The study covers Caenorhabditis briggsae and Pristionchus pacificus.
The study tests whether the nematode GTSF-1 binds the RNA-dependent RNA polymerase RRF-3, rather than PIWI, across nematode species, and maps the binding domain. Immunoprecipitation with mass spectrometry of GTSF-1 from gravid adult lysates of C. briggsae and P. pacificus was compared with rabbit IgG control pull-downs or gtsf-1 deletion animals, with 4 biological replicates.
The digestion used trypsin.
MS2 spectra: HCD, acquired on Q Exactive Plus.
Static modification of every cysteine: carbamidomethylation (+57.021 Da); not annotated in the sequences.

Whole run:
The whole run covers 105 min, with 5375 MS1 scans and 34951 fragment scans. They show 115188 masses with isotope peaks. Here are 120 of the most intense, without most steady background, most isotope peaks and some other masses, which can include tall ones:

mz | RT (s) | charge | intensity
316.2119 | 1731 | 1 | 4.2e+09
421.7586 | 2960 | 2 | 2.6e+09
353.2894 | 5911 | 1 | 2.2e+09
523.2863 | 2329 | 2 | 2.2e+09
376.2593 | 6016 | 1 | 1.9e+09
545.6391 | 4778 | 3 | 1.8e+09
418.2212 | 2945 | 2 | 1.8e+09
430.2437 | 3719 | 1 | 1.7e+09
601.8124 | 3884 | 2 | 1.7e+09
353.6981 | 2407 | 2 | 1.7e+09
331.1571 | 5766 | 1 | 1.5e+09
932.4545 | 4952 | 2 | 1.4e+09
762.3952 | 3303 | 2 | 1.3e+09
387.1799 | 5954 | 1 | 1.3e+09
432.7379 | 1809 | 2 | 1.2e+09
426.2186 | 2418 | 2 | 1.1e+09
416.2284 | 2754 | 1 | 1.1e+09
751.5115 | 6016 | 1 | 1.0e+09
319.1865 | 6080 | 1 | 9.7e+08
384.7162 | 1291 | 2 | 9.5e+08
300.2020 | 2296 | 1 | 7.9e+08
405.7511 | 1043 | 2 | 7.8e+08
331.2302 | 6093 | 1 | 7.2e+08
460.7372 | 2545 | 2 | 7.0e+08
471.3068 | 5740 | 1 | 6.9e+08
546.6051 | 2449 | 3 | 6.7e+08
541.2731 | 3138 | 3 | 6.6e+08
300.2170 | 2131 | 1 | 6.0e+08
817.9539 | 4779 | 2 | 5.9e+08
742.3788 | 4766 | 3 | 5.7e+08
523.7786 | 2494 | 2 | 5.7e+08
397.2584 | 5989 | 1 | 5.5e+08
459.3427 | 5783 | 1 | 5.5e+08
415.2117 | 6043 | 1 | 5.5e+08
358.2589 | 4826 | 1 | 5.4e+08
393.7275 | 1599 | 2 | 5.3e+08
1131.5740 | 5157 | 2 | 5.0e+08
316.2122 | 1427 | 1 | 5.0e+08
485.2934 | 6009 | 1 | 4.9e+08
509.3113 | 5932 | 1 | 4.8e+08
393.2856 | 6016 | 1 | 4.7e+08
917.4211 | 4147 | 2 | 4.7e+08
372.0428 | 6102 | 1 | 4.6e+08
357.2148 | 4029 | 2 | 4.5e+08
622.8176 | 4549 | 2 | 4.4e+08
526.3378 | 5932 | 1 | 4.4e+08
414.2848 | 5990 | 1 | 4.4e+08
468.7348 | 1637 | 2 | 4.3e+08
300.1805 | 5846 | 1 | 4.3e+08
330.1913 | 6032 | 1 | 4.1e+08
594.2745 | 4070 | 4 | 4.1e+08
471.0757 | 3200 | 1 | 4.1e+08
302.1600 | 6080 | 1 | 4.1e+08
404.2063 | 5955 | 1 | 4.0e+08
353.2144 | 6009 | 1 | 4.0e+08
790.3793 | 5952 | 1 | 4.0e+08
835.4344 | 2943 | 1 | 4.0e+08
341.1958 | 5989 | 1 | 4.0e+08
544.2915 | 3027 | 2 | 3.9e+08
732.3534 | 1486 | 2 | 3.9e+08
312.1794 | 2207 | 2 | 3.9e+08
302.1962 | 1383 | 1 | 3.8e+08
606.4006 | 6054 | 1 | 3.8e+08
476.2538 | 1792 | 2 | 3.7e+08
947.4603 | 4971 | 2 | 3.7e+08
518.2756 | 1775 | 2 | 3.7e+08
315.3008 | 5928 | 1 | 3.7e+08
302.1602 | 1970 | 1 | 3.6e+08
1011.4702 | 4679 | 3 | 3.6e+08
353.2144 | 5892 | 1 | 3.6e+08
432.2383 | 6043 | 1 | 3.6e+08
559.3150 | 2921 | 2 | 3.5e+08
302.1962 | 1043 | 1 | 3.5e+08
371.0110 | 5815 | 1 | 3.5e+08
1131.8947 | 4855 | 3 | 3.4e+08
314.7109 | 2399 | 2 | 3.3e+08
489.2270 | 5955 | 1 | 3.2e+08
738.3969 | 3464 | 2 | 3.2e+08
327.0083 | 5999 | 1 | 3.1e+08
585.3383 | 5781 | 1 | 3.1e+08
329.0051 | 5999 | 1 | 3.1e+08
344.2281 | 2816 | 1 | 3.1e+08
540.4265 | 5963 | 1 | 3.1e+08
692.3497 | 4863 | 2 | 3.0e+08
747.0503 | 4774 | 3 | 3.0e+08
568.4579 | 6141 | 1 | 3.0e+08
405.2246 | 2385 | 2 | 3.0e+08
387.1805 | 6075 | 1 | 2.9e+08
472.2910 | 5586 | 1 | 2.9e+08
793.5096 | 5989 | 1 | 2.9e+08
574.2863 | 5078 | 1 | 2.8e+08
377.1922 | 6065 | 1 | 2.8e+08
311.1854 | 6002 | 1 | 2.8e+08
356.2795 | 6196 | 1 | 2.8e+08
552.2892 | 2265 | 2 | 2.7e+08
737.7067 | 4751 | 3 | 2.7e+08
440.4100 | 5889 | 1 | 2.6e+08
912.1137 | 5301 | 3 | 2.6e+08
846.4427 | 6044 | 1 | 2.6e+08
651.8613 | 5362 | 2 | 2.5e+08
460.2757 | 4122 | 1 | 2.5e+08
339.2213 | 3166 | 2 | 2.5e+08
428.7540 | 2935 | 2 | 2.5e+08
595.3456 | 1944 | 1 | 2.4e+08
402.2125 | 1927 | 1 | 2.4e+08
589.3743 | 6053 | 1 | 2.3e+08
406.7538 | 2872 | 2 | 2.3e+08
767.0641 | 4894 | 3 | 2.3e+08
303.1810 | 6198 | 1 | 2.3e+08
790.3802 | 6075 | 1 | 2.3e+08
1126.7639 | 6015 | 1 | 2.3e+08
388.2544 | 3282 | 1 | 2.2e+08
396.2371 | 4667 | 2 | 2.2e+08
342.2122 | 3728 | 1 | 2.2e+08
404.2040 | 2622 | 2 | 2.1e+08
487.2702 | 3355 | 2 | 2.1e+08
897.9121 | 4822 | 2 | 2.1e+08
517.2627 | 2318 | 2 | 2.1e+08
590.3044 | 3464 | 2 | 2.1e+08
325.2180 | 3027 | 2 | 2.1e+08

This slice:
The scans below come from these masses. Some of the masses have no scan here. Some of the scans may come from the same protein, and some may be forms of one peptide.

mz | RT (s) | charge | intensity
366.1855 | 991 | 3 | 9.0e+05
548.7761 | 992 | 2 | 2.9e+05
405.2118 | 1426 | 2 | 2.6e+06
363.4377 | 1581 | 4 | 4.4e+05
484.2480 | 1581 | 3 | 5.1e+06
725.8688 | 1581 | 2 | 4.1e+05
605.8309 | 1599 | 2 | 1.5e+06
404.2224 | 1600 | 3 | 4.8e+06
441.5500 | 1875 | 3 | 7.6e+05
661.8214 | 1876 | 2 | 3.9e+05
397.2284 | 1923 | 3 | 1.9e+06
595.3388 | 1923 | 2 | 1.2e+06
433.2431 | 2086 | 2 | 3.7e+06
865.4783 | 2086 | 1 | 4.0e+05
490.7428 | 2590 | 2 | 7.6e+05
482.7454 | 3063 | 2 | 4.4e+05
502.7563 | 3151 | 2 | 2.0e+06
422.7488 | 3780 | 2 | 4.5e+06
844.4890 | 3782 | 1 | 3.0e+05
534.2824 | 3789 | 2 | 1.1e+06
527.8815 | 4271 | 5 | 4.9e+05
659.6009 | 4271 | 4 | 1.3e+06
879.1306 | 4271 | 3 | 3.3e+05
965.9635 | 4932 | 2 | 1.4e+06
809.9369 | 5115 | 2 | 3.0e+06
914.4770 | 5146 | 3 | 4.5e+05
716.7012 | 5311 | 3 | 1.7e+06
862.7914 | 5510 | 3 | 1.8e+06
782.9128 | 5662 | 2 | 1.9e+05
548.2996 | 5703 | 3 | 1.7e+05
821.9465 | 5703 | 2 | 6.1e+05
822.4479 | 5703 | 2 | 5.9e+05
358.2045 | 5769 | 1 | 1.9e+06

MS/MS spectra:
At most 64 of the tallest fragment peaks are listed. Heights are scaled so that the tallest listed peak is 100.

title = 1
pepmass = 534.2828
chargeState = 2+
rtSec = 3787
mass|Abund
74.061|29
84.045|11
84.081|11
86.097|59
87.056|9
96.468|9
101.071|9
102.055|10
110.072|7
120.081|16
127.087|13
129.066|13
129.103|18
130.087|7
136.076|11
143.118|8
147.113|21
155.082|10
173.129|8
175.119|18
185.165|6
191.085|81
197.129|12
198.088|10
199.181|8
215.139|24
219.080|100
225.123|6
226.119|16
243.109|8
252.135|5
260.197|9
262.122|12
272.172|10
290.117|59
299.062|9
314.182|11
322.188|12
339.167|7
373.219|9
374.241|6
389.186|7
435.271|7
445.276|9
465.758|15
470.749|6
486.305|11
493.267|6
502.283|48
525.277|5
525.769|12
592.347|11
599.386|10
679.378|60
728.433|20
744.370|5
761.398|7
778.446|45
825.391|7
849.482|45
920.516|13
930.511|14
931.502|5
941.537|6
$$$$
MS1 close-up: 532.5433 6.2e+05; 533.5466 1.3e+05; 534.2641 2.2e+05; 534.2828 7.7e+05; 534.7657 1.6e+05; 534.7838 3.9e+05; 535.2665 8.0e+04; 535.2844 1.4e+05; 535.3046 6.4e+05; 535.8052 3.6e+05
Assignments: 147.113 is y1, 260.197 is y2, 374.241 is y3, 445.276 is y4, 592.347 is y5, 679.378 is y6, 778.446 is y7, 849.482 is y8, 920.516 is y9, 219.080 is b2, 290.117 is b3, 389.186 is b4, 129.103 is y1-H2O, 130.087 is y1-NH3, 155.082 is b2-CH4SO, 226.119 is b3-CH4SO, 744.370 is b8-CH4SO, 191.085 is a2, 262.122 is a3, 502.283 is precursor-CH4SO^2+, 525.277 is precursor-H2O^2+, 525.769 is precursor-NH3^2+, 84.081 is imm. K-NH3, 86.097 is imm. L/I, 87.056 is imm. N, 120.081 is imm. F
First choice: M(ox)AAVSFANLK [99%]
From: Small ribosomal subunit protein uS12 (WBGene00098434, A0A2A6CB07, Pristionchus pacificus)

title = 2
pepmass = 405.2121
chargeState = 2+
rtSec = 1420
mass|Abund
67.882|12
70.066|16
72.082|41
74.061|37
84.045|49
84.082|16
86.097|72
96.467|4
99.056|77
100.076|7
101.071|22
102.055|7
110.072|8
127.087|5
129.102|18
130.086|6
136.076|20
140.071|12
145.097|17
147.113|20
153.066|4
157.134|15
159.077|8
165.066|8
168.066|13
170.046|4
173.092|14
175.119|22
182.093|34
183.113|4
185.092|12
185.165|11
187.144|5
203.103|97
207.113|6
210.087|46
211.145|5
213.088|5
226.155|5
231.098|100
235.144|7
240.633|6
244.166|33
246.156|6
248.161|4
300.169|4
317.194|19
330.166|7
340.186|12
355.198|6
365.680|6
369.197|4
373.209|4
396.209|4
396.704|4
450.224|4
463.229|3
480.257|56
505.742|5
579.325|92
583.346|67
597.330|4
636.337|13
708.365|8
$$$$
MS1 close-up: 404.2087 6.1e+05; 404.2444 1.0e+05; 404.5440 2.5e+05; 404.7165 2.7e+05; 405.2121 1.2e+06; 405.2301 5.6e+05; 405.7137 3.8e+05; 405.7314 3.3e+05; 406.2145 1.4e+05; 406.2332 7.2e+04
Assignments: 175.119 is y1, 246.156 is y2, 317.194 is y3, 480.257 is y4, 240.633 is y4^2+, 579.325 is y5, 708.365 is y6, 231.098 is b2, 330.166 is b3, 300.169 is y3-NH3, 463.229 is y4-NH3, 213.088 is b2-H2O, 74.061 is a1, 203.103 is a2, 396.209 is precursor-H2O^2+, 72.082 is imm. V, 84.045 is imm. E-H2O, 102.055 is imm. E, 136.076 is imm. Y
First choice: TEVYAAR [99%]
From: Small ribosomal subunit protein uS12 (WBGene00098434, A0A2A6CB07, Pristionchus pacificus)

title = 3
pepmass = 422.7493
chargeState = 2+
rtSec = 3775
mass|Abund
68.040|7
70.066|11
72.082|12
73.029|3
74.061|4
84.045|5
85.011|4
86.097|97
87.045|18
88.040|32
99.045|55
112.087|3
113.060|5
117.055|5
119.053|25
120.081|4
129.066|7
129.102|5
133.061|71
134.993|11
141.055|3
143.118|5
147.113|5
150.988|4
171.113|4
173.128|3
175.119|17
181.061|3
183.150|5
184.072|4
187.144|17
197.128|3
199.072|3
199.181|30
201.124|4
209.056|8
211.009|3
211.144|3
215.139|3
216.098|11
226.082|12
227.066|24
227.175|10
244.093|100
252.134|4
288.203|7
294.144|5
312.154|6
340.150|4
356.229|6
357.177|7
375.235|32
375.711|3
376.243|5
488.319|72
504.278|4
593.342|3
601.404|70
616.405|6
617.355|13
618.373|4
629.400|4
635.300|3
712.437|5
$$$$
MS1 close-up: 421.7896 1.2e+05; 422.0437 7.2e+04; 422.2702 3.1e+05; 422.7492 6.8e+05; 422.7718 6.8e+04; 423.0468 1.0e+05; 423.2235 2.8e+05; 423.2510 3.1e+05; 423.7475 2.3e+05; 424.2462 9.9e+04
Assignments: 175.119 is y1, 288.203 is y2, 375.235 is y3, 488.319 is y4, 601.404 is y5, 244.093 is b2, 357.177 is b3, 712.437 is y6-NH3, 356.229 is y6-H2O^2+, 226.082 is b2-H2O, 227.066 is b2-NH3, 340.150 is b3-NH3, 88.040 is a1, 216.098 is a2, 173.128 is int(LS-CO), 199.181 is int(IL-CO), 201.124 is int(LS), 227.175 is int(IL), 84.045 is imm. Q-NH3, 86.097 is imm. L/I, 112.087 is imm. R-NH3
First choice: DQILSLR [85%]; other [15%]
From: Small ribosomal subunit protein uS12 (WBGene00098434, A0A2A6CB07, Pristionchus pacificus)

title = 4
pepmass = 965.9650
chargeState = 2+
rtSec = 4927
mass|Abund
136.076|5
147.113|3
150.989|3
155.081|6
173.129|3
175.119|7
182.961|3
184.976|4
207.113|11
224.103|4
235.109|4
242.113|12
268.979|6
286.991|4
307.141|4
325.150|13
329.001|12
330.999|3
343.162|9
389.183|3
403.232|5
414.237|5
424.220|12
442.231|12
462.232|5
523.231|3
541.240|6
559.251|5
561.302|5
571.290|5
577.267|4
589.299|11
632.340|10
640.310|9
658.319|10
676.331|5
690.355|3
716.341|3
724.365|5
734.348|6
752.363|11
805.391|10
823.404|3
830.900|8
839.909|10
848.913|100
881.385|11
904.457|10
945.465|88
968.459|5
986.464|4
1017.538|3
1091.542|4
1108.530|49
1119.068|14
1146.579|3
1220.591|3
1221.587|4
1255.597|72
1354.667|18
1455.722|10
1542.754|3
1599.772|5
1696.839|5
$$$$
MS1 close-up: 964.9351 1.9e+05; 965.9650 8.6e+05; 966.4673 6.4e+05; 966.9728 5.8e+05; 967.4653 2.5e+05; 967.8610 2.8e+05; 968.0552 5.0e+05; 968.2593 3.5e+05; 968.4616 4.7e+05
Assignments: 175.119 is y1, 462.232 is y4, 561.302 is y5, 632.340 is y6, 945.465 is y9, 1108.530 is y10, 1255.597 is y11, 1354.667 is y12, 1455.722 is y13, 1542.754 is y14, 1599.772 is y15, 1696.839 is y16, 848.913 is y16^2+, 235.109 is b2, 389.183 is b4, 577.267 is b6, 676.331 is b7, 823.404 is b8, 986.464 is b9, 839.909 is y16-H2O^2+, 559.251 is b6-H2O, 658.319 is b7-H2O, 805.391 is b8-H2O, 968.459 is b9-H2O, 207.113 is a2, 155.081 is int(PG), 224.103 is int(PGS-H2O), 242.113 is int(PGS), 343.162 is int(PGST), 442.231 is int(PGSTV), 589.299 is int(PGSTVF), 136.076 is imm. Y
First choice: SFPGSTVFYPTDAVSAER [99%]
From: Small ribosomal subunit protein uS12 (WBGene00098434, A0A2A6CB07, Pristionchus pacificus)

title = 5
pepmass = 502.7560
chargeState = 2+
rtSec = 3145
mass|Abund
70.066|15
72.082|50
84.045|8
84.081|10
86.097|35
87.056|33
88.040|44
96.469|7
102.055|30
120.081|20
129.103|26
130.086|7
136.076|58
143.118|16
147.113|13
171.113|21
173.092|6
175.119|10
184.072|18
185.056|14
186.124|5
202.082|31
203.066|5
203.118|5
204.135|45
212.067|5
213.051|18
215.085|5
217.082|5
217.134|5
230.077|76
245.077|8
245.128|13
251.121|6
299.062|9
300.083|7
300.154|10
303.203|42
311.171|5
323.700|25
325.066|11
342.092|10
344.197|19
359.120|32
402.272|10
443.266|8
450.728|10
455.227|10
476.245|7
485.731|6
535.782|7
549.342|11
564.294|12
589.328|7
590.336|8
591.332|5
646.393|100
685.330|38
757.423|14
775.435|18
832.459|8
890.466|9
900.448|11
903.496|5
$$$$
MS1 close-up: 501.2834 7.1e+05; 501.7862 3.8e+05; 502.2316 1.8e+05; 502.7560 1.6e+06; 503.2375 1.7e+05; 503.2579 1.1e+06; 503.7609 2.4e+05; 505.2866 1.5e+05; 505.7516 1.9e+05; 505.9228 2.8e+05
Assignments: 147.113 is y1, 204.135 is y2, 303.203 is y3, 402.272 is y4, 549.342 is y5, 646.393 is y6, 323.700 is y6^2+, 775.435 is y7, 890.466 is y8, 230.077 is b2, 359.120 is b3, 129.103 is y1-H2O, 130.086 is y1-NH3, 186.124 is y2-H2O, 757.423 is y7-H2O, 212.067 is b2-H2O, 213.051 is b2-NH3, 342.092 is b3-NH3, 87.056 is a1, 202.082 is a2, 217.082 is int(DE-CO), 217.134 is int(PF-CO), 245.077 is int(DE), 245.128 is int(PF), 344.197 is int(PFV), 443.266 is int(PFVV), 70.066 is imm. P, 72.082 is imm. V, 84.045 is imm. E-H2O, 84.081 is imm. K-NH3, 88.040 is imm. D, 102.055 is imm. E, 120.081 is imm. F
First choice: NDEPFVVGK [99%]
From: Small ribosomal subunit protein uS12 (WBGene00098434, A0A2A6CB07, Pristionchus pacificus)

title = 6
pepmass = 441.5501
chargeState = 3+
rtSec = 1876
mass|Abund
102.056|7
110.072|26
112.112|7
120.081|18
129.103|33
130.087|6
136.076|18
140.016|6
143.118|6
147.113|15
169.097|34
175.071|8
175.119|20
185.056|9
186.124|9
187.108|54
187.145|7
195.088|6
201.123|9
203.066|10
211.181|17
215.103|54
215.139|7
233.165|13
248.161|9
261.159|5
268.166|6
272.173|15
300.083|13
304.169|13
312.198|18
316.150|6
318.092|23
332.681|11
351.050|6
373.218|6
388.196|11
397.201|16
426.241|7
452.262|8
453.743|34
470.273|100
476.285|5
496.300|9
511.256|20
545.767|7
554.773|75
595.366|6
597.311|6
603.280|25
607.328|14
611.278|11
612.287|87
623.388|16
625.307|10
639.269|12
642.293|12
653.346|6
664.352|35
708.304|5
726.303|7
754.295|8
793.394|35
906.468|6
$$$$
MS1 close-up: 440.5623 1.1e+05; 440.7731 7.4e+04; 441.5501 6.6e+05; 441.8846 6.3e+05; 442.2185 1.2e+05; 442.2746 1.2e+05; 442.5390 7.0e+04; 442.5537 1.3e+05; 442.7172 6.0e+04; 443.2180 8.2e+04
Assignments: 175.119 is y1, 272.173 is y2, 373.218 is y3, 470.273 is y4, 607.328 is y5, 304.169 is y5^2+, 664.352 is y6, 332.681 is y6^2+, 793.394 is y7, 397.201 is y7^2+, 453.743 is y8^2+, 511.256 is y9^2+, 554.773 is y10^2+, 612.287 is y11^2+, 215.103 is b2, 452.262 is y4-H2O, 388.196 is y7-H2O^2+, 545.767 is y10-H2O^2+, 603.280 is y11-H2O^2+, 187.108 is a2, 175.071 is int(DS-CO), 185.056 is int(DS-H2O), 195.088 is int(GH), 203.066 is int(DS), 300.083 is int(DSD-H2O), 316.150 is int(SDI), 318.092 is int(DSD), 102.056 is imm. E, 110.072 is imm. H
First choice: VDSDIEGHPTPR [99%]
From: Small ribosomal subunit protein uS12 (WBGene00098434, A0A2A6CB07, Pristionchus pacificus)

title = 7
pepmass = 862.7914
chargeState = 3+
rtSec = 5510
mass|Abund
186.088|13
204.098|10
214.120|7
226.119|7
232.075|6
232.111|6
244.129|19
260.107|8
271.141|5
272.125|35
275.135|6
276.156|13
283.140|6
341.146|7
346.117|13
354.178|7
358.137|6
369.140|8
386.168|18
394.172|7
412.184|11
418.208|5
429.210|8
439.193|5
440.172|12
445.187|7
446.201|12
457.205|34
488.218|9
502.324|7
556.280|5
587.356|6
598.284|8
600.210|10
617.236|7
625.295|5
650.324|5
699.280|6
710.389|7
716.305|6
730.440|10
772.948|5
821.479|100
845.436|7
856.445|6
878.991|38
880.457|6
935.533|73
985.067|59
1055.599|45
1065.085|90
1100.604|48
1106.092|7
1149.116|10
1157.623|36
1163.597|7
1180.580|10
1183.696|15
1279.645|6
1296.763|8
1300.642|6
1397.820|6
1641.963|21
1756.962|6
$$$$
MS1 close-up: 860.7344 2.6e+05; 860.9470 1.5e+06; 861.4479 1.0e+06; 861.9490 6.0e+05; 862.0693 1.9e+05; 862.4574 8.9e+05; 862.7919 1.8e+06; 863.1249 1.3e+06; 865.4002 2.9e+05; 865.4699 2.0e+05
Assignments: 276.156 is y2, 502.324 is y4, 730.440 is y6, 1055.599 is y9, 1183.696 is y10, 1397.820 is y12, 772.948 is y13^2+, 1641.963 is y14, 821.479 is y14^2+, 1756.962 is y15, 878.991 is y15^2+, 935.533 is y16^2+, 985.067 is y17^2+, 1065.085 is y18^2+, 1100.604 is y19^2+, 1157.623 is y20^2+, 272.125 is b3, 386.168 is b4, 457.205 is b5, 617.236 is b6, 716.305 is b7, 1149.116 is y20-NH3^2+, 369.140 is b4-NH3, 439.193 is b5-H2O, 600.210 is b6-NH3, 699.280 is b7-NH3, 244.129 is a3, 429.210 is a5, 856.445 is precursor-H2O^3+, 186.088 is int(NA), 214.120 is int(VN), 232.075 is int(AC), 232.111 is int(CV-CO), 260.107 is int(CV), 271.141 is int(GVN), 346.117 is int(NAC), 445.187 is int(VNAC), 488.218 is int(CVID), 587.356 is int(PFTIK)
First choice: DGVNACVIDPFTIKPLDVELIEK via the M+1 peak [99%]
From: Small ribosomal subunit protein uS12 (WBGene00098434, A0A2A6CB07, Pristionchus pacificus)

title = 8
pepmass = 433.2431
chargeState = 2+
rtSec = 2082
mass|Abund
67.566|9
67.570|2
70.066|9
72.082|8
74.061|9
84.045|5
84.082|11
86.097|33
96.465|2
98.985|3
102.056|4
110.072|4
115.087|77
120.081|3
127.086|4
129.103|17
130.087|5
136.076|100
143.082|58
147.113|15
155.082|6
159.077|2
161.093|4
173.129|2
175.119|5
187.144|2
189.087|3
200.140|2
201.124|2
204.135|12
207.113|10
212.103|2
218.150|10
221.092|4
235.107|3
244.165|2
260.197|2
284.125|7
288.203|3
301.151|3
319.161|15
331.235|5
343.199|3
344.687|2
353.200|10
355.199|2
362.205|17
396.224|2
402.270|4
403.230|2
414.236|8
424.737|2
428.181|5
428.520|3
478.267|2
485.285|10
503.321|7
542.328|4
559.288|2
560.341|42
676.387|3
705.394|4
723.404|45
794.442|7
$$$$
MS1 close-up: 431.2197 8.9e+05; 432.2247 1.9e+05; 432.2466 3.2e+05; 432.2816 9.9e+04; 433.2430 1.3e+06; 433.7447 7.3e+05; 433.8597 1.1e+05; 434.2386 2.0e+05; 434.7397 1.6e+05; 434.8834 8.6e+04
Assignments: 147.113 is y1, 218.150 is y2, 331.235 is y3, 402.270 is y4, 503.321 is y5, 560.341 is y6, 723.404 is y7, 362.205 is y7^2+, 794.442 is y8, 143.082 is b2, 129.103 is y1-H2O, 130.087 is y1-NH3, 200.140 is y2-H2O, 201.124 is y2-NH3, 542.328 is y6-H2O, 705.394 is y7-H2O, 353.200 is y7-H2O^2+, 115.087 is a2, 159.077 is int(GT), 207.113 is int(AY-CO), 221.092 is int(YG), 235.107 is int(AY), 343.199 is int(GTAL), 74.061 is imm. T, 84.082 is imm. K-NH3, 86.097 is imm. L/I, 136.076 is imm. Y
First choice: AAYGTALAK [99%]
From: Small ribosomal subunit protein uS12 (WBGene00098434, A0A2A6CB07, Pristionchus pacificus)

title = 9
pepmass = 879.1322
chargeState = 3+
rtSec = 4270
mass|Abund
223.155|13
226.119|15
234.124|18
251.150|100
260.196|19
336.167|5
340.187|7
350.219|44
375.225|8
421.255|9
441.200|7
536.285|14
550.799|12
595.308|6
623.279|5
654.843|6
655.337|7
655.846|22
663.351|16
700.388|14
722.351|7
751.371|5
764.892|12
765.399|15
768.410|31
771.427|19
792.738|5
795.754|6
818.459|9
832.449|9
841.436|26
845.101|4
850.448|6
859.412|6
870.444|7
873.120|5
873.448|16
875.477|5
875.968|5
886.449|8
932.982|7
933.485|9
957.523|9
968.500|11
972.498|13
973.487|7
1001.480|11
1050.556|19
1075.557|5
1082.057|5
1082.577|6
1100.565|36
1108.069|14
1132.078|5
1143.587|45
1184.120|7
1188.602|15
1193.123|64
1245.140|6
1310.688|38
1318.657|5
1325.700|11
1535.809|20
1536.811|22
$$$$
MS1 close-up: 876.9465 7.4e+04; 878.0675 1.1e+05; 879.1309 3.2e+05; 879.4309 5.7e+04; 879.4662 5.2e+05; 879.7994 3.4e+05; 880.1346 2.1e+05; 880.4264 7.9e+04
Assignments: 260.196 is y2, 375.225 is y3, 700.388 is y6, 771.427 is y7, 886.449 is y8, 1001.480 is y9, 1310.688 is y12, 655.846 is y12^2+, 832.449 is y15^2+, 957.523 is y17^2+, 1050.556 is y19^2+, 1108.069 is y20^2+, 1143.587 is y21^2+, 1193.123 is y22^2+, 795.754 is y22^3+, 841.436 is y23^3+, 251.150 is b2, 350.219 is b3, 421.255 is b4, 536.285 is b5, 722.351 is b7, 859.412 is b8, 972.498 is b9, 550.799 is b10^2+, 1325.700 is b12, 663.351 is b12^2+, 875.477 is b16^2+, 932.982 is b17^2+, 968.500 is b18^2+, 1188.602 is b22^2+, 1245.140 is b23^2+, 1184.120 is y22-H2O^2+, 1082.577 is b10-H2O, 654.843 is b12-NH3^2+, 223.155 is a2, 873.120 is precursor-H2O^3+, 873.448 is precursor-NH3^3+, 226.119 is int(PQ), 441.200 is int(PEVD), 933.485 is b17^2+ isotope
First choice: LHVADGEHLKPQPIVDDAPEVDLK [99%]
From: Small ribosomal subunit protein uS12 (WBGene00098434, A0A2A6CB07, Pristionchus pacificus)

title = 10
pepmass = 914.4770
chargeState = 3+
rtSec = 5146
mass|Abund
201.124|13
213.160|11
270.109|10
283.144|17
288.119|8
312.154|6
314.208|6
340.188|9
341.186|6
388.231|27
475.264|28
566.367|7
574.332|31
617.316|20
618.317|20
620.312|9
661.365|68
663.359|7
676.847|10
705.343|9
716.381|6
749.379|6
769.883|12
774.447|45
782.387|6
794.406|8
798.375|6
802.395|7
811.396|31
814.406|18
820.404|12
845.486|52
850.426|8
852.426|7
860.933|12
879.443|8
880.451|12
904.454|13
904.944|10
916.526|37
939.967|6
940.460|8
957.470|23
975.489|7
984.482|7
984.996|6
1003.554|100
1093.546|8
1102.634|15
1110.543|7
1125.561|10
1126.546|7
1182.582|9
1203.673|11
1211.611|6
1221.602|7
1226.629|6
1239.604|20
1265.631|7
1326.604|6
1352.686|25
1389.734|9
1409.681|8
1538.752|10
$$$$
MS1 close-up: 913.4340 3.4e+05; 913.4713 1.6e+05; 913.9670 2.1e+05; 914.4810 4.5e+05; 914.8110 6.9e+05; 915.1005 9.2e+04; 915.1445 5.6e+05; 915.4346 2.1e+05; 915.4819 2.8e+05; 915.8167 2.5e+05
Assignments: 388.231 is y4, 475.264 is y5, 574.332 is y6, 661.365 is y7, 774.447 is y8, 845.486 is y9, 916.526 is y10, 1003.554 is y11, 1102.634 is y12, 1203.673 is y13, 1389.734 is y15, 213.160 is b2, 314.208 is b3, 794.406 is b7, 957.470 is b8, 1125.561 is b10, 1182.582 is b11, 1239.604 is b12, 1352.686 is b13, 676.847 is b13^2+, 1538.752 is b15, 769.883 is b15^2+, 820.404 is b16^2+, 1221.602 is b12-H2O, 811.396 is b16-H2O^2+, 860.933 is b17-H2O^2+, 904.454 is b18-H2O^2+, 939.967 is b19-H2O^2+, 975.489 is b20-H2O^2+, 1211.611 is a12, 201.124 is int(TV), 270.109 is int(GET-H2O), 288.119 is int(GET)
First choice: VITVEDHYPAGGIGETVSAALSVSGGVR [99%]
From: Small ribosomal subunit protein uS12 (WBGene00098434, A0A2A6CB07, Pristionchus pacificus)

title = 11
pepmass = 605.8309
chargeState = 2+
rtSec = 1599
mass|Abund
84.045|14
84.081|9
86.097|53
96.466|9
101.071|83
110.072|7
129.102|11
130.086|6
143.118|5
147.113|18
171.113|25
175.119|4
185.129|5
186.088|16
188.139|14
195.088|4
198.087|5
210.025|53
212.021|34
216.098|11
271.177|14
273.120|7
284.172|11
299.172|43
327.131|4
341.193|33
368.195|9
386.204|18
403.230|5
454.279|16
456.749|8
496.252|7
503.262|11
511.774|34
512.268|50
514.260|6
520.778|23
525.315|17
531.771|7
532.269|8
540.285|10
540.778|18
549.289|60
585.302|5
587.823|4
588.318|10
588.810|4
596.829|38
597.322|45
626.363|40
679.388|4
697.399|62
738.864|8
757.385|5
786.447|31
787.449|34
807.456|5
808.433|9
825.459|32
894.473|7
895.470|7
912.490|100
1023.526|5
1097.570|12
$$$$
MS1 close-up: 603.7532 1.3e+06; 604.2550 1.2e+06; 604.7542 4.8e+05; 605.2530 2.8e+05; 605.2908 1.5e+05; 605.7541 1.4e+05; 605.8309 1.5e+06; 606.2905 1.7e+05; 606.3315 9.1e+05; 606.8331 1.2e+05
Assignments: 147.113 is y1, 284.172 is y2, 341.193 is y3, 454.279 is y4, 525.315 is y5, 626.363 is y6, 697.399 is y7, 825.459 is y8, 912.490 is y9, 456.749 is y9^2+, 520.778 is y10^2+, 1097.570 is y11, 549.289 is y11^2+, 171.113 is b2, 299.172 is b3, 386.204 is b4, 514.260 is b5, 585.302 is b6, 757.385 is b8, 129.102 is y1-H2O, 130.086 is y1-NH3, 679.388 is y7-H2O, 808.433 is y8-NH3, 894.473 is y9-H2O, 895.470 is y9-NH3, 1023.526 is y10-NH3, 511.774 is y10-H2O^2+, 512.268 is y10-NH3^2+, 540.285 is y11-H2O^2+, 540.778 is y11-NH3^2+, 368.195 is b4-H2O, 496.252 is b5-H2O, 143.118 is a2, 271.177 is a3, 596.829 is precursor-H2O^2+, 597.322 is precursor-NH3^2+, 185.129 is int(AL), 186.088 is int(GQ), 195.088 is int(GH), 198.087 is int(QS-H2O), 216.098 is int(QS), 273.120 is int(GQS), 84.045 is imm. Q-NH3, 84.081 is imm. K-NH3, 86.097 is imm. L/I, 101.071 is imm. Q, 110.072 is imm. H
First choice: LGQSQATALGHK [99%]
From: Small ribosomal subunit protein uS12 (WBGene00098434, A0A2A6CB07, Pristionchus pacificus)

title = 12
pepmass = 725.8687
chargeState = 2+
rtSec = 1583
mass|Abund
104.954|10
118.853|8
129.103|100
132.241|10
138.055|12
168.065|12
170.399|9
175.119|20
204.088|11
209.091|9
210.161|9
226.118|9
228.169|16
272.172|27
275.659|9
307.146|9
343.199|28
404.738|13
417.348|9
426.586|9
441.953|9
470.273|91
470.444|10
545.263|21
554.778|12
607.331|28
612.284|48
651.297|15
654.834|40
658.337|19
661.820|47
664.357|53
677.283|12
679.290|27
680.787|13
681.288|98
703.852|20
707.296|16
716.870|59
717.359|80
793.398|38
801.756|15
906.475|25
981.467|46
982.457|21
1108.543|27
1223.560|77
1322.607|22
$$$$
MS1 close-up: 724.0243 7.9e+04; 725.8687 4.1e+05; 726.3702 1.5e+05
Relative to scan 6, the neutral mass is about 128.09 Da heavier. The peaks in common include that scan's y1, y2, y4, y5, y6, y7, y10^2+ and y11^2+. Shifted by that mass: scan 6's b2 to 343.199 (b3 here).
Assignments: 175.119 is y1, 272.172 is y2, 470.273 is y4, 607.331 is y5, 664.357 is y6, 793.398 is y7, 906.475 is y8, 1108.543 is y10, 554.778 is y10^2+, 1223.560 is y11, 612.284 is y11^2+, 1322.607 is y12, 661.820 is y12^2+, 228.169 is b2, 343.199 is b3, 545.263 is b5, 658.337 is b6, 981.467 is b9, 210.161 is b2-H2O, 716.870 is precursor-H2O^2+, 717.359 is precursor-NH3^2+
First choice: KVDSDIEGHPTPR [99%]
From: Small ribosomal subunit protein uS12 (WBGene00098434, A0A2A6CB07, Pristionchus pacificus)

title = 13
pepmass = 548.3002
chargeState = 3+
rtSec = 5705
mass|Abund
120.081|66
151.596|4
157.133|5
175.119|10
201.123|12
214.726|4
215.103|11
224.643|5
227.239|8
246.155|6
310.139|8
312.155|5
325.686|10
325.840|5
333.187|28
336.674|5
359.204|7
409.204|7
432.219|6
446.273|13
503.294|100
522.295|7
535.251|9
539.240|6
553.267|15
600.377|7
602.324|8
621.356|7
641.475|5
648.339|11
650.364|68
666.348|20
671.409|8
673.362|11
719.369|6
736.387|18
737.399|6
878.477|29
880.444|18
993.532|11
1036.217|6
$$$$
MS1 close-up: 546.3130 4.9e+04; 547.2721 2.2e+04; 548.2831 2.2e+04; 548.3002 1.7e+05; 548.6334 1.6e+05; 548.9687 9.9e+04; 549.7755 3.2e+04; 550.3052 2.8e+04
Assignments: 175.119 is y1, 246.155 is y2, 333.187 is y3, 446.273 is y4, 503.294 is y5, 650.364 is y6, 325.686 is y6^2+, 878.477 is y8, 553.267 is b6, 666.348 is b7, 880.444 is b9, 993.532 is b10, 535.251 is b6-H2O, 648.339 is b7-H2O, 201.123 is int(IS), 215.103 is int(DV), 310.139 is int(PPD), 312.155 is int(PDV), 522.295 is int(PPDVL), 120.081 is imm. F
First choice: SGPPDVLVDLFGISAR [99%]
From: Small ribosomal subunit protein uS12 (WBGene00098434, A0A2A6CB07, Pristionchus pacificus)

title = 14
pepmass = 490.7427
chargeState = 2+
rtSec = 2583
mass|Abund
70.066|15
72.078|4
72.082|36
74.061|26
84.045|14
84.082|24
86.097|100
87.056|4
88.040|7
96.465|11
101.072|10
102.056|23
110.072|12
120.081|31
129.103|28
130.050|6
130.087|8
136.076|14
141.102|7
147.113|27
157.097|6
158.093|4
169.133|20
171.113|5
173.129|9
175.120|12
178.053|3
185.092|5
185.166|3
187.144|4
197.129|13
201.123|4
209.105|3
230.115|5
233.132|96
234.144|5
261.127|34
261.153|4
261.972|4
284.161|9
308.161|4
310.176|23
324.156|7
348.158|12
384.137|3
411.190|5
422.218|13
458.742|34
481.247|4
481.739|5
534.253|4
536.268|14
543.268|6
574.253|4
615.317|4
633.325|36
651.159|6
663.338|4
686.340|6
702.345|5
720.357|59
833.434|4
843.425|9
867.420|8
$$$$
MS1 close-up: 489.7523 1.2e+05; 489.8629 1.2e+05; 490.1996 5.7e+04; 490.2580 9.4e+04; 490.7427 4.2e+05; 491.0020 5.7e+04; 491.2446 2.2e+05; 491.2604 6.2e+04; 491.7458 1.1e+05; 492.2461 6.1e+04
Assignments: 147.113 is y1, 310.176 is y2, 536.268 is y4, 633.325 is y5, 720.357 is y6, 833.434 is y7, 261.127 is b2, 348.158 is b3, 129.103 is y1-H2O, 130.087 is y1-NH3, 615.317 is y5-H2O, 308.161 is y5-H2O^2+, 702.345 is y6-H2O, 197.129 is b2-CH4SO, 284.161 is b3-CH4SO, 233.132 is a2, 458.742 is precursor-CH4SO^2+, 481.739 is precursor-H2O^2+, 157.097 is int(SP-CO), 173.129 is int(IS-CO), 185.092 is int(SP), 201.123 is int(IS), 324.156 is int(PPE), 411.190 is int(SPPE), 70.066 is imm. P, 84.045 is imm. E-H2O, 84.082 is imm. K-NH3, 86.097 is imm. L/I, 102.056 is imm. E, 136.076 is imm. Y
First choice: M(ox)ISPPEYK [99%]
From: Small ribosomal subunit protein uS12 (WBGene00098434, A0A2A6CB07, Pristionchus pacificus)

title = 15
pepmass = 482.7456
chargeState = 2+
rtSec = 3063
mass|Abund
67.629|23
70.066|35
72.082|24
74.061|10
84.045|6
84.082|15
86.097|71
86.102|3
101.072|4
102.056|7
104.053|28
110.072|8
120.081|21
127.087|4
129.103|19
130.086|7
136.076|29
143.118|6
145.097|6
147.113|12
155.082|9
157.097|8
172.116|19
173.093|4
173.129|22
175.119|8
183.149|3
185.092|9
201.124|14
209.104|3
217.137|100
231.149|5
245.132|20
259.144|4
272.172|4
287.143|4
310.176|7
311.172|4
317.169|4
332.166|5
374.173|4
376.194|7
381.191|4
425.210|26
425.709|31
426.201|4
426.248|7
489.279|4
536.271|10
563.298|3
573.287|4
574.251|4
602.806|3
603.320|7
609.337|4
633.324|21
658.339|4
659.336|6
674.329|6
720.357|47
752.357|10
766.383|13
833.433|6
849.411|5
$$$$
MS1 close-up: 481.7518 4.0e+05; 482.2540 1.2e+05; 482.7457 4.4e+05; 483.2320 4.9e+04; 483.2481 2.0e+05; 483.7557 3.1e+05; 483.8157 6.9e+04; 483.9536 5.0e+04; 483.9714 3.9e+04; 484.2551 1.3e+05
Against scan 14, the neutral mass is about 15.99 Da lighter. The peaks in common include that scan's y1, y2, y4, y5, y6 and y7. Moved by the same mass: that scan's b2 to 245.132, b3 to 332.166.
Assignments: 147.113 is y1, 310.176 is y2, 536.271 is y4, 633.324 is y5, 317.169 is y5^2+, 720.357 is y6, 833.433 is y7, 245.132 is b2, 332.166 is b3, 129.103 is y1-H2O, 130.086 is y1-NH3, 217.137 is a2, 157.097 is int(SP-CO), 173.129 is int(IS-CO), 185.092 is int(SP), 201.124 is int(IS), 70.066 is imm. P, 84.045 is imm. E-H2O, 84.082 is imm. K-NH3, 86.097 is imm. L/I, 102.056 is imm. E, 104.053 is imm. M, 136.076 is imm. Y
First choice: MISPPEYK [99%]
From: Small ribosomal subunit protein uS12 (WBGene00098434, A0A2A6CB07, Pristionchus pacificus)

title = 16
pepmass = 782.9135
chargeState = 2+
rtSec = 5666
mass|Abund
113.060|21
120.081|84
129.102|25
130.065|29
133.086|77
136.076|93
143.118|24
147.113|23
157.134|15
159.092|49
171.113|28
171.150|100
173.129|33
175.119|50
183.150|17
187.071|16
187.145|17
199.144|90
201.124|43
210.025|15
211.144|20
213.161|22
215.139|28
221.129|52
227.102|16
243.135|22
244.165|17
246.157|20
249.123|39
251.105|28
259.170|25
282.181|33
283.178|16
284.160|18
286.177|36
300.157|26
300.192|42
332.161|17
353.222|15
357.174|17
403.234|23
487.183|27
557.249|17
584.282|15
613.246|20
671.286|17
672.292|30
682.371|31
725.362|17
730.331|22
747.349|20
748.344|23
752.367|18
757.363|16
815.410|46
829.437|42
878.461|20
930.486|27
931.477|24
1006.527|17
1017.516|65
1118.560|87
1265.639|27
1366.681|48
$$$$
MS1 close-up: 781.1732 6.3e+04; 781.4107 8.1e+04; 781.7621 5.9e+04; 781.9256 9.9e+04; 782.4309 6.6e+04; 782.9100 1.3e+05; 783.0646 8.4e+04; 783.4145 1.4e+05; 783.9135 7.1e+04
Assignments: 175.119 is y1, 246.157 is y2, 682.371 is y6, 829.437 is y7, 930.486 is y8, 1017.516 is y9, 1118.560 is y10, 1265.639 is y11, 1366.681 is y12, 199.144 is b2, 300.192 is b3, 282.181 is b3-H2O, 171.150 is a2, 120.081 is imm. F
First choice: VVTFTSTFAAFFAR [99%]
From: Small ribosomal subunit protein uS12 (WBGene00098434, A0A2A6CB07, Pristionchus pacificus)

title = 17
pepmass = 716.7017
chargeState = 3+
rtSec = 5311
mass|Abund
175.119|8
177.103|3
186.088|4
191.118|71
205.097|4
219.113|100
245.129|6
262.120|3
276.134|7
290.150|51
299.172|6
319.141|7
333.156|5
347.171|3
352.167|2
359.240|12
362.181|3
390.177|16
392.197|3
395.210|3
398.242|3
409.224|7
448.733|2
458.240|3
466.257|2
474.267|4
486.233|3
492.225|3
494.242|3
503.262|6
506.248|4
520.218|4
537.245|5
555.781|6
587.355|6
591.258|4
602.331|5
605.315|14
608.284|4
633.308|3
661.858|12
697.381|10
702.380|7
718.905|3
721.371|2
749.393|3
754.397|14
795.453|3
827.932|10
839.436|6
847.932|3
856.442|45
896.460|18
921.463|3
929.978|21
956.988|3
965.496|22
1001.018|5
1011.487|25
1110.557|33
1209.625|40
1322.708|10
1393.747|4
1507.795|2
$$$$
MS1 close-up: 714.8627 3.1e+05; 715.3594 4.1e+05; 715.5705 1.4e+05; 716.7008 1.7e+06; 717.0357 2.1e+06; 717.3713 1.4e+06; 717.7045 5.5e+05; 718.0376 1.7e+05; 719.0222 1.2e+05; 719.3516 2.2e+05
Assignments: 175.119 is y1, 359.240 is y3, 474.267 is y4, 587.355 is y5, 702.380 is y6, 839.436 is y7, 896.460 is y8, 448.733 is y8^2+, 1011.487 is y9, 506.248 is y9^2+, 1110.557 is y10, 555.781 is y10^2+, 1209.625 is y11, 605.315 is y11^2+, 1322.708 is y12, 661.858 is y12^2+, 1393.747 is y13, 697.381 is y13^2+, 1507.795 is y14, 754.397 is y14^2+, 827.932 is y15^2+, 856.442 is y16^2+, 929.978 is y17^2+, 965.496 is y18^2+, 1001.018 is y19^2+, 219.113 is b2, 290.150 is b3, 494.242 is b5, 847.932 is y16-NH3^2+, 956.988 is y18-NH3^2+, 921.463 is b9-H2O, 191.118 is a2, 177.103 is int(FG-CO), 186.088 is int(NA), 205.097 is int(FG), 262.120 is int(FN), 276.134 is int(AFG), 299.172 is int(NAI), 319.141 is int(GFN), 333.156 is int(FNA), 347.171 is int(AAFG), 352.167 is int(FGF), 390.177 is int(GFNA), 398.242 is int(NAIV)
First choice: FAAFGFNAIVVDGHDIDALR [99%]
From: Small ribosomal subunit protein uS12 (WBGene00098434, A0A2A6CB07, Pristionchus pacificus)

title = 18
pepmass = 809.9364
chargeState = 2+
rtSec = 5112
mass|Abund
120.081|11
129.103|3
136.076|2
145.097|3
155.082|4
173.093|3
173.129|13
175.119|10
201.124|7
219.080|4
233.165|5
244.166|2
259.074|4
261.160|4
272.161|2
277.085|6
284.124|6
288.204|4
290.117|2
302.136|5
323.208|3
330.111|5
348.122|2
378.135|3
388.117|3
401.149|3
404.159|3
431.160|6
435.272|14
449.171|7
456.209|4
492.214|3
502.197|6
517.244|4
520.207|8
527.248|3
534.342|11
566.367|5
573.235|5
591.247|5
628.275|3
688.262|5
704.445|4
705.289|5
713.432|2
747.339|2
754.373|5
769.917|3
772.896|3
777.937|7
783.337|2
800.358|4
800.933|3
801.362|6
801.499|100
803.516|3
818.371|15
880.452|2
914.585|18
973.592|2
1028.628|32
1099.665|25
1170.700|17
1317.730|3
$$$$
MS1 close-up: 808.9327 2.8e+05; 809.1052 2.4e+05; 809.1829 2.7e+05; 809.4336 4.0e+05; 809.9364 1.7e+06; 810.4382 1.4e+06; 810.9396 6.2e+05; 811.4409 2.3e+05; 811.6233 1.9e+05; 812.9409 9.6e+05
Assignments: 175.119 is y1, 288.204 is y2, 435.272 is y3, 534.342 is y4, 704.445 is y6, 801.499 is y7, 914.585 is y8, 1028.628 is y9, 1099.665 is y10, 1170.700 is y11, 1317.730 is y12, 173.093 is b2, 302.136 is b3, 449.171 is b4, 520.207 is b5, 591.247 is b6, 705.289 is b7, 818.371 is b8, 155.082 is b2-H2O, 284.124 is b3-H2O, 431.160 is b4-H2O, 456.209 is b5-CH4SO, 502.197 is b5-H2O, 527.248 is b6-CH4SO, 573.235 is b6-H2O, 688.262 is b7-NH3, 754.373 is b8-CH4SO, 800.358 is b8-H2O, 145.097 is a2, 492.214 is a5, 777.937 is precursor-CH4SO^2+, 800.933 is precursor-H2O^2+, 219.080 is int(M(ox)A), 233.165 is int(FI-CO), 259.074 is int(EM(ox)-H2O), 261.160 is int(FI), 277.085 is int(EM(ox)), 290.117 is int(M(ox)AA), 330.111 is int(EM(ox)A-H2O), 348.122 is int(EM(ox)A), 378.135 is int(TEM(ox)), 404.159 is int(M(ox)AAN), 120.081 is imm. F
First choice: ATEM(ox)AANLPGIVFIR [99%]
From: Small ribosomal subunit protein uS12 (WBGene00098434, A0A2A6CB07, Pristionchus pacificus)

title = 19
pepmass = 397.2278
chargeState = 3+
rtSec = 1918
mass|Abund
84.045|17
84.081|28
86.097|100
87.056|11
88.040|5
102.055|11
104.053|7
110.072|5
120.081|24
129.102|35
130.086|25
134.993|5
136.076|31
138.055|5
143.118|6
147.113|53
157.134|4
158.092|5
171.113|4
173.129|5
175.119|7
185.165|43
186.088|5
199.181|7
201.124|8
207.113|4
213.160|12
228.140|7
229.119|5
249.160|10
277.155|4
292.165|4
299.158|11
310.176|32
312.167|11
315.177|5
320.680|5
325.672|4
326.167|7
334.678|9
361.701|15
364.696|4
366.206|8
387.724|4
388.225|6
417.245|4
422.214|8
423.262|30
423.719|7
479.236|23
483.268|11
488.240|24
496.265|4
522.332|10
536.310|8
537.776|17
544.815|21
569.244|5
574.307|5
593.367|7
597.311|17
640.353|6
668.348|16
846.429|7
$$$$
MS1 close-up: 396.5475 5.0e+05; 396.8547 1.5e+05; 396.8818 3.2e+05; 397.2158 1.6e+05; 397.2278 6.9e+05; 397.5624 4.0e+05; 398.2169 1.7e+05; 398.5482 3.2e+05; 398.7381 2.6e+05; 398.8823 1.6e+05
Assignments: 147.113 is y1, 310.176 is y2, 423.262 is y3, 522.332 is y4, 593.367 is y5, 544.815 is y10^2+, 315.177 is b3, 158.092 is b3^2+, 483.268 is b5, 597.311 is b6, 299.158 is b6^2+, 668.348 is b7, 334.678 is b7^2+, 129.102 is y1-H2O, 130.086 is y1-NH3, 292.165 is y2-H2O, 325.672 is b7-H2O^2+, 326.167 is b7-NH3^2+, 640.353 is a7, 143.118 is int(AV-CO), 171.113 is int(AV), 185.165 is int(VL-CO), 186.088 is int(AN), 213.160 is int(VL), 249.160 is int(LY-CO), 277.155 is int(LY), 84.081 is imm. K-NH3, 86.097 is imm. L/I, 87.056 is imm. N, 136.076 is imm. Y
First choice: TGRPANAVLYK [99%]
From: Small ribosomal subunit protein uS12 (WBGene00098434, A0A2A6CB07, Pristionchus pacificus)

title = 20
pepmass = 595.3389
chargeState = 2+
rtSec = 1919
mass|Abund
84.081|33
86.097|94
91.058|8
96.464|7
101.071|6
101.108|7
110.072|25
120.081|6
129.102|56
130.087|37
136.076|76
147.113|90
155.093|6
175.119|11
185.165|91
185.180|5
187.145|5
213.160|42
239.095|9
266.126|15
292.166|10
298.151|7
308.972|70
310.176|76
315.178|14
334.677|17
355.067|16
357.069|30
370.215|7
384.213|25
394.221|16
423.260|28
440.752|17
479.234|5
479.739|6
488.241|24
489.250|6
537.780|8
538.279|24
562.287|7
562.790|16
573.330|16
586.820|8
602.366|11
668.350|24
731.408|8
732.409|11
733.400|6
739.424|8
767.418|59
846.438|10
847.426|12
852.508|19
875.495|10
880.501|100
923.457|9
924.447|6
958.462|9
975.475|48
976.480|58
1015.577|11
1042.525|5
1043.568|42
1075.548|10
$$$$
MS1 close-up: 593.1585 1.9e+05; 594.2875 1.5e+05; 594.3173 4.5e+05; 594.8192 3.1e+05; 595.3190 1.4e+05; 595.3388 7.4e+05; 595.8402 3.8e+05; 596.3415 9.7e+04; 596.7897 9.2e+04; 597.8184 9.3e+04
Same neutral mass as scan 19, at another charge and at about the same time. The peaks in common include that scan's b3, b7, b7^2+, y1, y2 and y3.
Assignments: 147.113 is y1, 310.176 is y2, 423.260 is y3, 875.495 is y8, 315.178 is b3, 668.350 is b7, 334.677 is b7^2+, 767.418 is b8, 384.213 is b8^2+, 880.501 is b9, 440.752 is b9^2+, 1043.568 is b10, 129.102 is y1-H2O, 130.087 is y1-NH3, 292.166 is y2-H2O, 298.151 is b3-NH3, 394.221 is b4-H2O, 739.424 is a8, 852.508 is a9, 586.820 is precursor-NH3^2+, 185.165 is int(VL-CO), 213.160 is int(VL), 84.081 is imm. K-NH3, 86.097 is imm. L/I, 101.108 is imm. K, 136.076 is imm. Y
First choice: TGRPANAVLYK [99%]
From: Small ribosomal subunit protein uS12 (WBGene00098434, A0A2A6CB07, Pristionchus pacificus)

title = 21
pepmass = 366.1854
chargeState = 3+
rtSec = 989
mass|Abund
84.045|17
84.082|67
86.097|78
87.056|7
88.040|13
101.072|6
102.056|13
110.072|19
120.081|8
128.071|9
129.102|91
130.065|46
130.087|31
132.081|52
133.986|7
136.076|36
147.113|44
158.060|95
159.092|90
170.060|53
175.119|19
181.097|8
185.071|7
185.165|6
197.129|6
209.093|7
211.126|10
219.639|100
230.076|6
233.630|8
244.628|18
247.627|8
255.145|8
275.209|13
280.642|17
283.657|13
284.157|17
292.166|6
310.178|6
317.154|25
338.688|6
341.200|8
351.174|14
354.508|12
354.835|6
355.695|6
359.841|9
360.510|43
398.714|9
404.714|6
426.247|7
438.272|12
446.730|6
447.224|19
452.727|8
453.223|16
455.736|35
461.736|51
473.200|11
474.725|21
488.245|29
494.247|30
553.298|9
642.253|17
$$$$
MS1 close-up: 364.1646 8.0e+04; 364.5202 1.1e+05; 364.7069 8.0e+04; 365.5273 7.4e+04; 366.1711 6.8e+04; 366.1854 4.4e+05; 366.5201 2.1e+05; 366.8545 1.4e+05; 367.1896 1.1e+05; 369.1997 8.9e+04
Assignments: 147.113 is y1, 275.209 is y2, 438.272 is y3, 219.639 is y3^2+, 553.298 is y4, 341.200 is y5^2+, 398.714 is y6^2+, 455.736 is y7^2+, 129.102 is y1-H2O, 130.087 is y1-NH3, 211.126 is y3-NH3^2+, 446.730 is y7-H2O^2+, 447.224 is y7-NH3^2+, 642.253 is b5-NH3, 360.510 is precursor-NH3^3+, 473.200 is int(NDKD), 84.082 is imm. K-NH3, 87.056 is imm. N, 88.040 is imm. D, 136.076 is imm. Y, 159.092 is imm. W
First choice: WNDKDYKK [99%]
From: Small ribosomal subunit protein uS12 (WBGene00098434, A0A2A6CB07, Pristionchus pacificus)

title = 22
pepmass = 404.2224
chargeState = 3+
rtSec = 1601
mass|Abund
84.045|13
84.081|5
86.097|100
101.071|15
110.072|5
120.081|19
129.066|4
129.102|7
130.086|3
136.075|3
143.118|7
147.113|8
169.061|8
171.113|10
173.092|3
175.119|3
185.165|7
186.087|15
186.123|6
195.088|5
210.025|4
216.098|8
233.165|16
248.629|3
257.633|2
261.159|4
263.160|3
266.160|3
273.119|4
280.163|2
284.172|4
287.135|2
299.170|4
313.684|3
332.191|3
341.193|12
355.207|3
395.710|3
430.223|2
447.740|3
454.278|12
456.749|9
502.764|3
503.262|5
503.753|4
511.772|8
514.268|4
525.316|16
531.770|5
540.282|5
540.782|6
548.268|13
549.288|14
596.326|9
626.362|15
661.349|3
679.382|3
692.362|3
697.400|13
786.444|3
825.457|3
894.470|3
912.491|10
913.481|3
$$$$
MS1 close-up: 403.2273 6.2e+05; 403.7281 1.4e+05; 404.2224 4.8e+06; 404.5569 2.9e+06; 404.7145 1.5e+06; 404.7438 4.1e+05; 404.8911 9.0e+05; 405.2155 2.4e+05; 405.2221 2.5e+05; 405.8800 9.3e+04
The same neutral mass as scan 11, at another charge and at about the same time. The peaks in common include scan 11's y4, y5, y6, y7, y8, y9, y9^2+ and y11^2+.
Assignments: 147.113 is y1, 284.172 is y2, 341.193 is y3, 454.278 is y4, 525.316 is y5, 263.160 is y5^2+, 626.362 is y6, 313.684 is y6^2+, 697.400 is y7, 825.457 is y8, 912.491 is y9, 456.749 is y9^2+, 549.288 is y11^2+, 171.113 is b2, 299.170 is b3, 129.102 is y1-H2O, 130.086 is y1-NH3, 266.160 is y2-H2O, 679.382 is y7-H2O, 447.740 is y9-H2O^2+, 511.772 is y10-H2O^2+, 540.282 is y11-H2O^2+, 143.118 is a2, 173.092 is int(AT), 186.087 is int(GQ), 195.088 is int(GH), 216.098 is int(QS), 273.119 is int(GQS), 287.135 is int(SQA), 84.045 is imm. Q-NH3, 84.081 is imm. K-NH3, 86.097 is imm. L/I, 101.071 is imm. Q, 110.072 is imm. H, 540.782 is y11-H2O^2+ isotope
First choice: LGQSQATALGHK [99%]
From: Small ribosomal subunit protein uS12 (WBGene00098434, A0A2A6CB07, Pristionchus pacificus)

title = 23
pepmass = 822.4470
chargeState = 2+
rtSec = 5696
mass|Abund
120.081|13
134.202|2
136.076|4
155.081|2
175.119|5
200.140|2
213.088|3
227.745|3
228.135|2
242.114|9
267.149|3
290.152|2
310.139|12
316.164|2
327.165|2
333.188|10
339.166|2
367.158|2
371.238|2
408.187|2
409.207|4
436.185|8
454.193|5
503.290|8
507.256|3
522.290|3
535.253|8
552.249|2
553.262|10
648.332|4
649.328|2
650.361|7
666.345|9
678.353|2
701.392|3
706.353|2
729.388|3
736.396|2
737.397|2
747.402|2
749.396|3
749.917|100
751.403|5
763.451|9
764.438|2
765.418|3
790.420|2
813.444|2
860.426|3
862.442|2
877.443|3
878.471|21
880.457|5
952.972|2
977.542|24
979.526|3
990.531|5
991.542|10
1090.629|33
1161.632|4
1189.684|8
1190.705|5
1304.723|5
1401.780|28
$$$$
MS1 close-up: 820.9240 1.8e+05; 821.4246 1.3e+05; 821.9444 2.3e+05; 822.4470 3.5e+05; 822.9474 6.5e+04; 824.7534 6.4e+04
Assignments: 175.119 is y1, 333.188 is y3, 503.290 is y5, 650.361 is y6, 763.451 is y7, 878.471 is y8, 977.542 is y9, 1090.629 is y10, 1189.684 is y11, 1304.723 is y12, 1401.780 is y13, 701.392 is y13^2+, 749.917 is y14^2+, 242.114 is b3, 339.166 is b4, 454.193 is b5, 553.262 is b6, 666.345 is b7, 765.418 is b8, 316.164 is y3-NH3, 436.185 is b5-H2O, 535.253 is b6-H2O, 648.332 is b7-H2O, 747.402 is b8-H2O, 155.081 is int(GP), 213.088 is int(PD), 310.139 is int(PPD), 409.207 is int(PPDV), 522.290 is int(PPDVL), 120.081 is imm. F
First choice: SGPPDVLVDLFGISAR via the M+1 peak [99%]
From: Small ribosomal subunit protein uS12 (WBGene00098434, A0A2A6CB07, Pristionchus pacificus)

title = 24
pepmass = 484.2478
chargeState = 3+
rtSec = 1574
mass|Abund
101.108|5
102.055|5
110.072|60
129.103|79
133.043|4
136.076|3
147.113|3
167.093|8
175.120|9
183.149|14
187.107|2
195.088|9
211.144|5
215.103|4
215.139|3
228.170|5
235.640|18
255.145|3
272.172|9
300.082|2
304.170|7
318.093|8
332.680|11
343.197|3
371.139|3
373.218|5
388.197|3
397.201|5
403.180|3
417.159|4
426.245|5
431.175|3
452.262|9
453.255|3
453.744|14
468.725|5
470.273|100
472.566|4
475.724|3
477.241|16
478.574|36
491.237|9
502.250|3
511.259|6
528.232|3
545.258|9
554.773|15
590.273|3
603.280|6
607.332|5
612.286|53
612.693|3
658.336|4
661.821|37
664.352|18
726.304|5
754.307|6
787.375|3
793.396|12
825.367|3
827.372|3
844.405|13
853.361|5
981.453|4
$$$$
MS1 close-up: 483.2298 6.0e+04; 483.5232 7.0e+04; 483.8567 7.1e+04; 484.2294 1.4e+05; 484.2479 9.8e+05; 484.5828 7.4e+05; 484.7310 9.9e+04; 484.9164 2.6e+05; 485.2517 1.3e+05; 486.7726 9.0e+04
The same neutral mass as scan 12, in a different charge state and at about the same time. Recurring here: that scan's y2, y4, y5, y6, y7, y10^2+, y11^2+ and y12^2+.
Assignments: 175.120 is y1, 272.172 is y2, 373.218 is y3, 470.273 is y4, 235.640 is y4^2+, 607.332 is y5, 304.170 is y5^2+, 664.352 is y6, 332.680 is y6^2+, 793.396 is y7, 397.201 is y7^2+, 453.744 is y8^2+, 511.259 is y9^2+, 554.773 is y10^2+, 612.286 is y11^2+, 661.821 is y12^2+, 228.170 is b2, 343.197 is b3, 545.258 is b5, 658.336 is b6, 787.375 is b7, 844.405 is b8, 491.237 is b9^2+, 255.145 is y2-NH3, 452.262 is y4-H2O, 388.197 is y7-H2O^2+, 502.250 is y9-H2O^2+, 603.280 is y11-H2O^2+, 211.144 is b2-NH3, 528.232 is b5-NH3, 827.372 is b8-NH3, 101.108 is a1, 478.574 is precursor-NH3^3+, 167.093 is int(GH-CO), 187.107 is int(VD-CO), 195.088 is int(GH), 215.103 is int(VD), 300.082 is int(DSD-H2O), 318.093 is int(DSD), 417.159 is int(VDSD), 431.175 is int(DSDI), 102.055 is imm. E, 110.072 is imm. H
First choice: KVDSDIEGHPTPR [99%]
From: Small ribosomal subunit protein uS12 (WBGene00098434, A0A2A6CB07, Pristionchus pacificus)

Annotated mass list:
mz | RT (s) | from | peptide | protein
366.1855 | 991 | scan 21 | WNDKDYKK | Small ribosomal subunit protein uS12 (A0A2A6CB07)
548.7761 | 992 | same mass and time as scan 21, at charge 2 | WNDKDYKK | Small ribosomal subunit protein uS12 (A0A2A6CB07)
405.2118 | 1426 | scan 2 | TEVYAAR | Small ribosomal subunit protein uS12 (A0A2A6CB07)
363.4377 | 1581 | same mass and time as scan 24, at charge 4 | KVDSDIEGHPTPR | Small ribosomal subunit protein uS12 (A0A2A6CB07)
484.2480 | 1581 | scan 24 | KVDSDIEGHPTPR | Small ribosomal subunit protein uS12 (A0A2A6CB07)
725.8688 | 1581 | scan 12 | KVDSDIEGHPTPR | Small ribosomal subunit protein uS12 (A0A2A6CB07)
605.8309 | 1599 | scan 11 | LGQSQATALGHK | Small ribosomal subunit protein uS12 (A0A2A6CB07)
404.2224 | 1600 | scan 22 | LGQSQATALGHK | Small ribosomal subunit protein uS12 (A0A2A6CB07)
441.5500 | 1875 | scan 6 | VDSDIEGHPTPR | Small ribosomal subunit protein uS12 (A0A2A6CB07)
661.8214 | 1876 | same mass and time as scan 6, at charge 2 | VDSDIEGHPTPR | Small ribosomal subunit protein uS12 (A0A2A6CB07)
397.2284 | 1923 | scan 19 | TGRPANAVLYK | Small ribosomal subunit protein uS12 (A0A2A6CB07)
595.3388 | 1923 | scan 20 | TGRPANAVLYK | Small ribosomal subunit protein uS12 (A0A2A6CB07)
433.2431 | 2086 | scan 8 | AAYGTALAK | Small ribosomal subunit protein uS12 (A0A2A6CB07)
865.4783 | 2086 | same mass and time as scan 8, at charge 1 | AAYGTALAK | Small ribosomal subunit protein uS12 (A0A2A6CB07)
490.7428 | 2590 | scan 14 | M(ox)ISPPEYK | Small ribosomal subunit protein uS12 (A0A2A6CB07)
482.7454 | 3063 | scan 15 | MISPPEYK | Small ribosomal subunit protein uS12 (A0A2A6CB07)
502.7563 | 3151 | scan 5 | NDEPFVVGK | Small ribosomal subunit protein uS12 (A0A2A6CB07)
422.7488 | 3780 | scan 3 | DQILSLR | Small ribosomal subunit protein uS12 (A0A2A6CB07)
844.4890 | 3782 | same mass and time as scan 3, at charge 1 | DQILSLR | Small ribosomal subunit protein uS12 (A0A2A6CB07)
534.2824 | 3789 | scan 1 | M(ox)AAVSFANLK | Small ribosomal subunit protein uS12 (A0A2A6CB07)
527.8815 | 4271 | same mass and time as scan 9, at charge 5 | LHVADGEHLKPQPIVDDAPEVDLK | Small ribosomal subunit protein uS12 (A0A2A6CB07)
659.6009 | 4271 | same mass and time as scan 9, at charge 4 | LHVADGEHLKPQPIVDDAPEVDLK | Small ribosomal subunit protein uS12 (A0A2A6CB07)
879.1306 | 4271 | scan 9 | LHVADGEHLKPQPIVDDAPEVDLK | Small ribosomal subunit protein uS12 (A0A2A6CB07)
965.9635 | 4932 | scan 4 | SFPGSTVFYPTDAVSAER | Small ribosomal subunit protein uS12 (A0A2A6CB07)
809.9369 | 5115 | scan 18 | ATEM(ox)AANLPGIVFIR | Small ribosomal subunit protein uS12 (A0A2A6CB07)
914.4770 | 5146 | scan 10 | VITVEDHYPAGGIGETVSAALSVSGGVR | Small ribosomal subunit protein uS12 (A0A2A6CB07)
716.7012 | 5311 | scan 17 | FAAFGFNAIVVDGHDIDALR | Small ribosomal subunit protein uS12 (A0A2A6CB07)
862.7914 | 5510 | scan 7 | DGVNACVIDPFTIKPLDVELIEK via the M+1 peak | Small ribosomal subunit protein uS12 (A0A2A6CB07)
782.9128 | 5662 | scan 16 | VVTFTSTFAAFFAR | Small ribosomal subunit protein uS12 (A0A2A6CB07)
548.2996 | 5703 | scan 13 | SGPPDVLVDLFGISAR | Small ribosomal subunit protein uS12 (A0A2A6CB07)
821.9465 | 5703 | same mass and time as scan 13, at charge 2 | SGPPDVLVDLFGISAR | Small ribosomal subunit protein uS12 (A0A2A6CB07)
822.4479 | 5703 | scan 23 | SGPPDVLVDLFGISAR via the M+1 peak | Small ribosomal subunit protein uS12 (A0A2A6CB07)
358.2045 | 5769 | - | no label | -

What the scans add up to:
- Scans 1, 2, 3, 4, 5, 6, 7, 8, 9, 10, 11, 12, 13, 14, 15, 16, 17, 18, 19, 20, 21, 22, 23 and 24: 19 peptides of Small ribosomal subunit protein uS12 (WBGene00098434, A0A2A6CB07, Pristionchus pacificus). These scans cover residues 39-46, 1581-1600, 1673-1711, 1763-1786, 1790-1797, 1806-1814, 1869-1882, 1889-1898, 1926-1978, 2012-2034, 2043-2070 and 2082-2097 of its 2106 residues.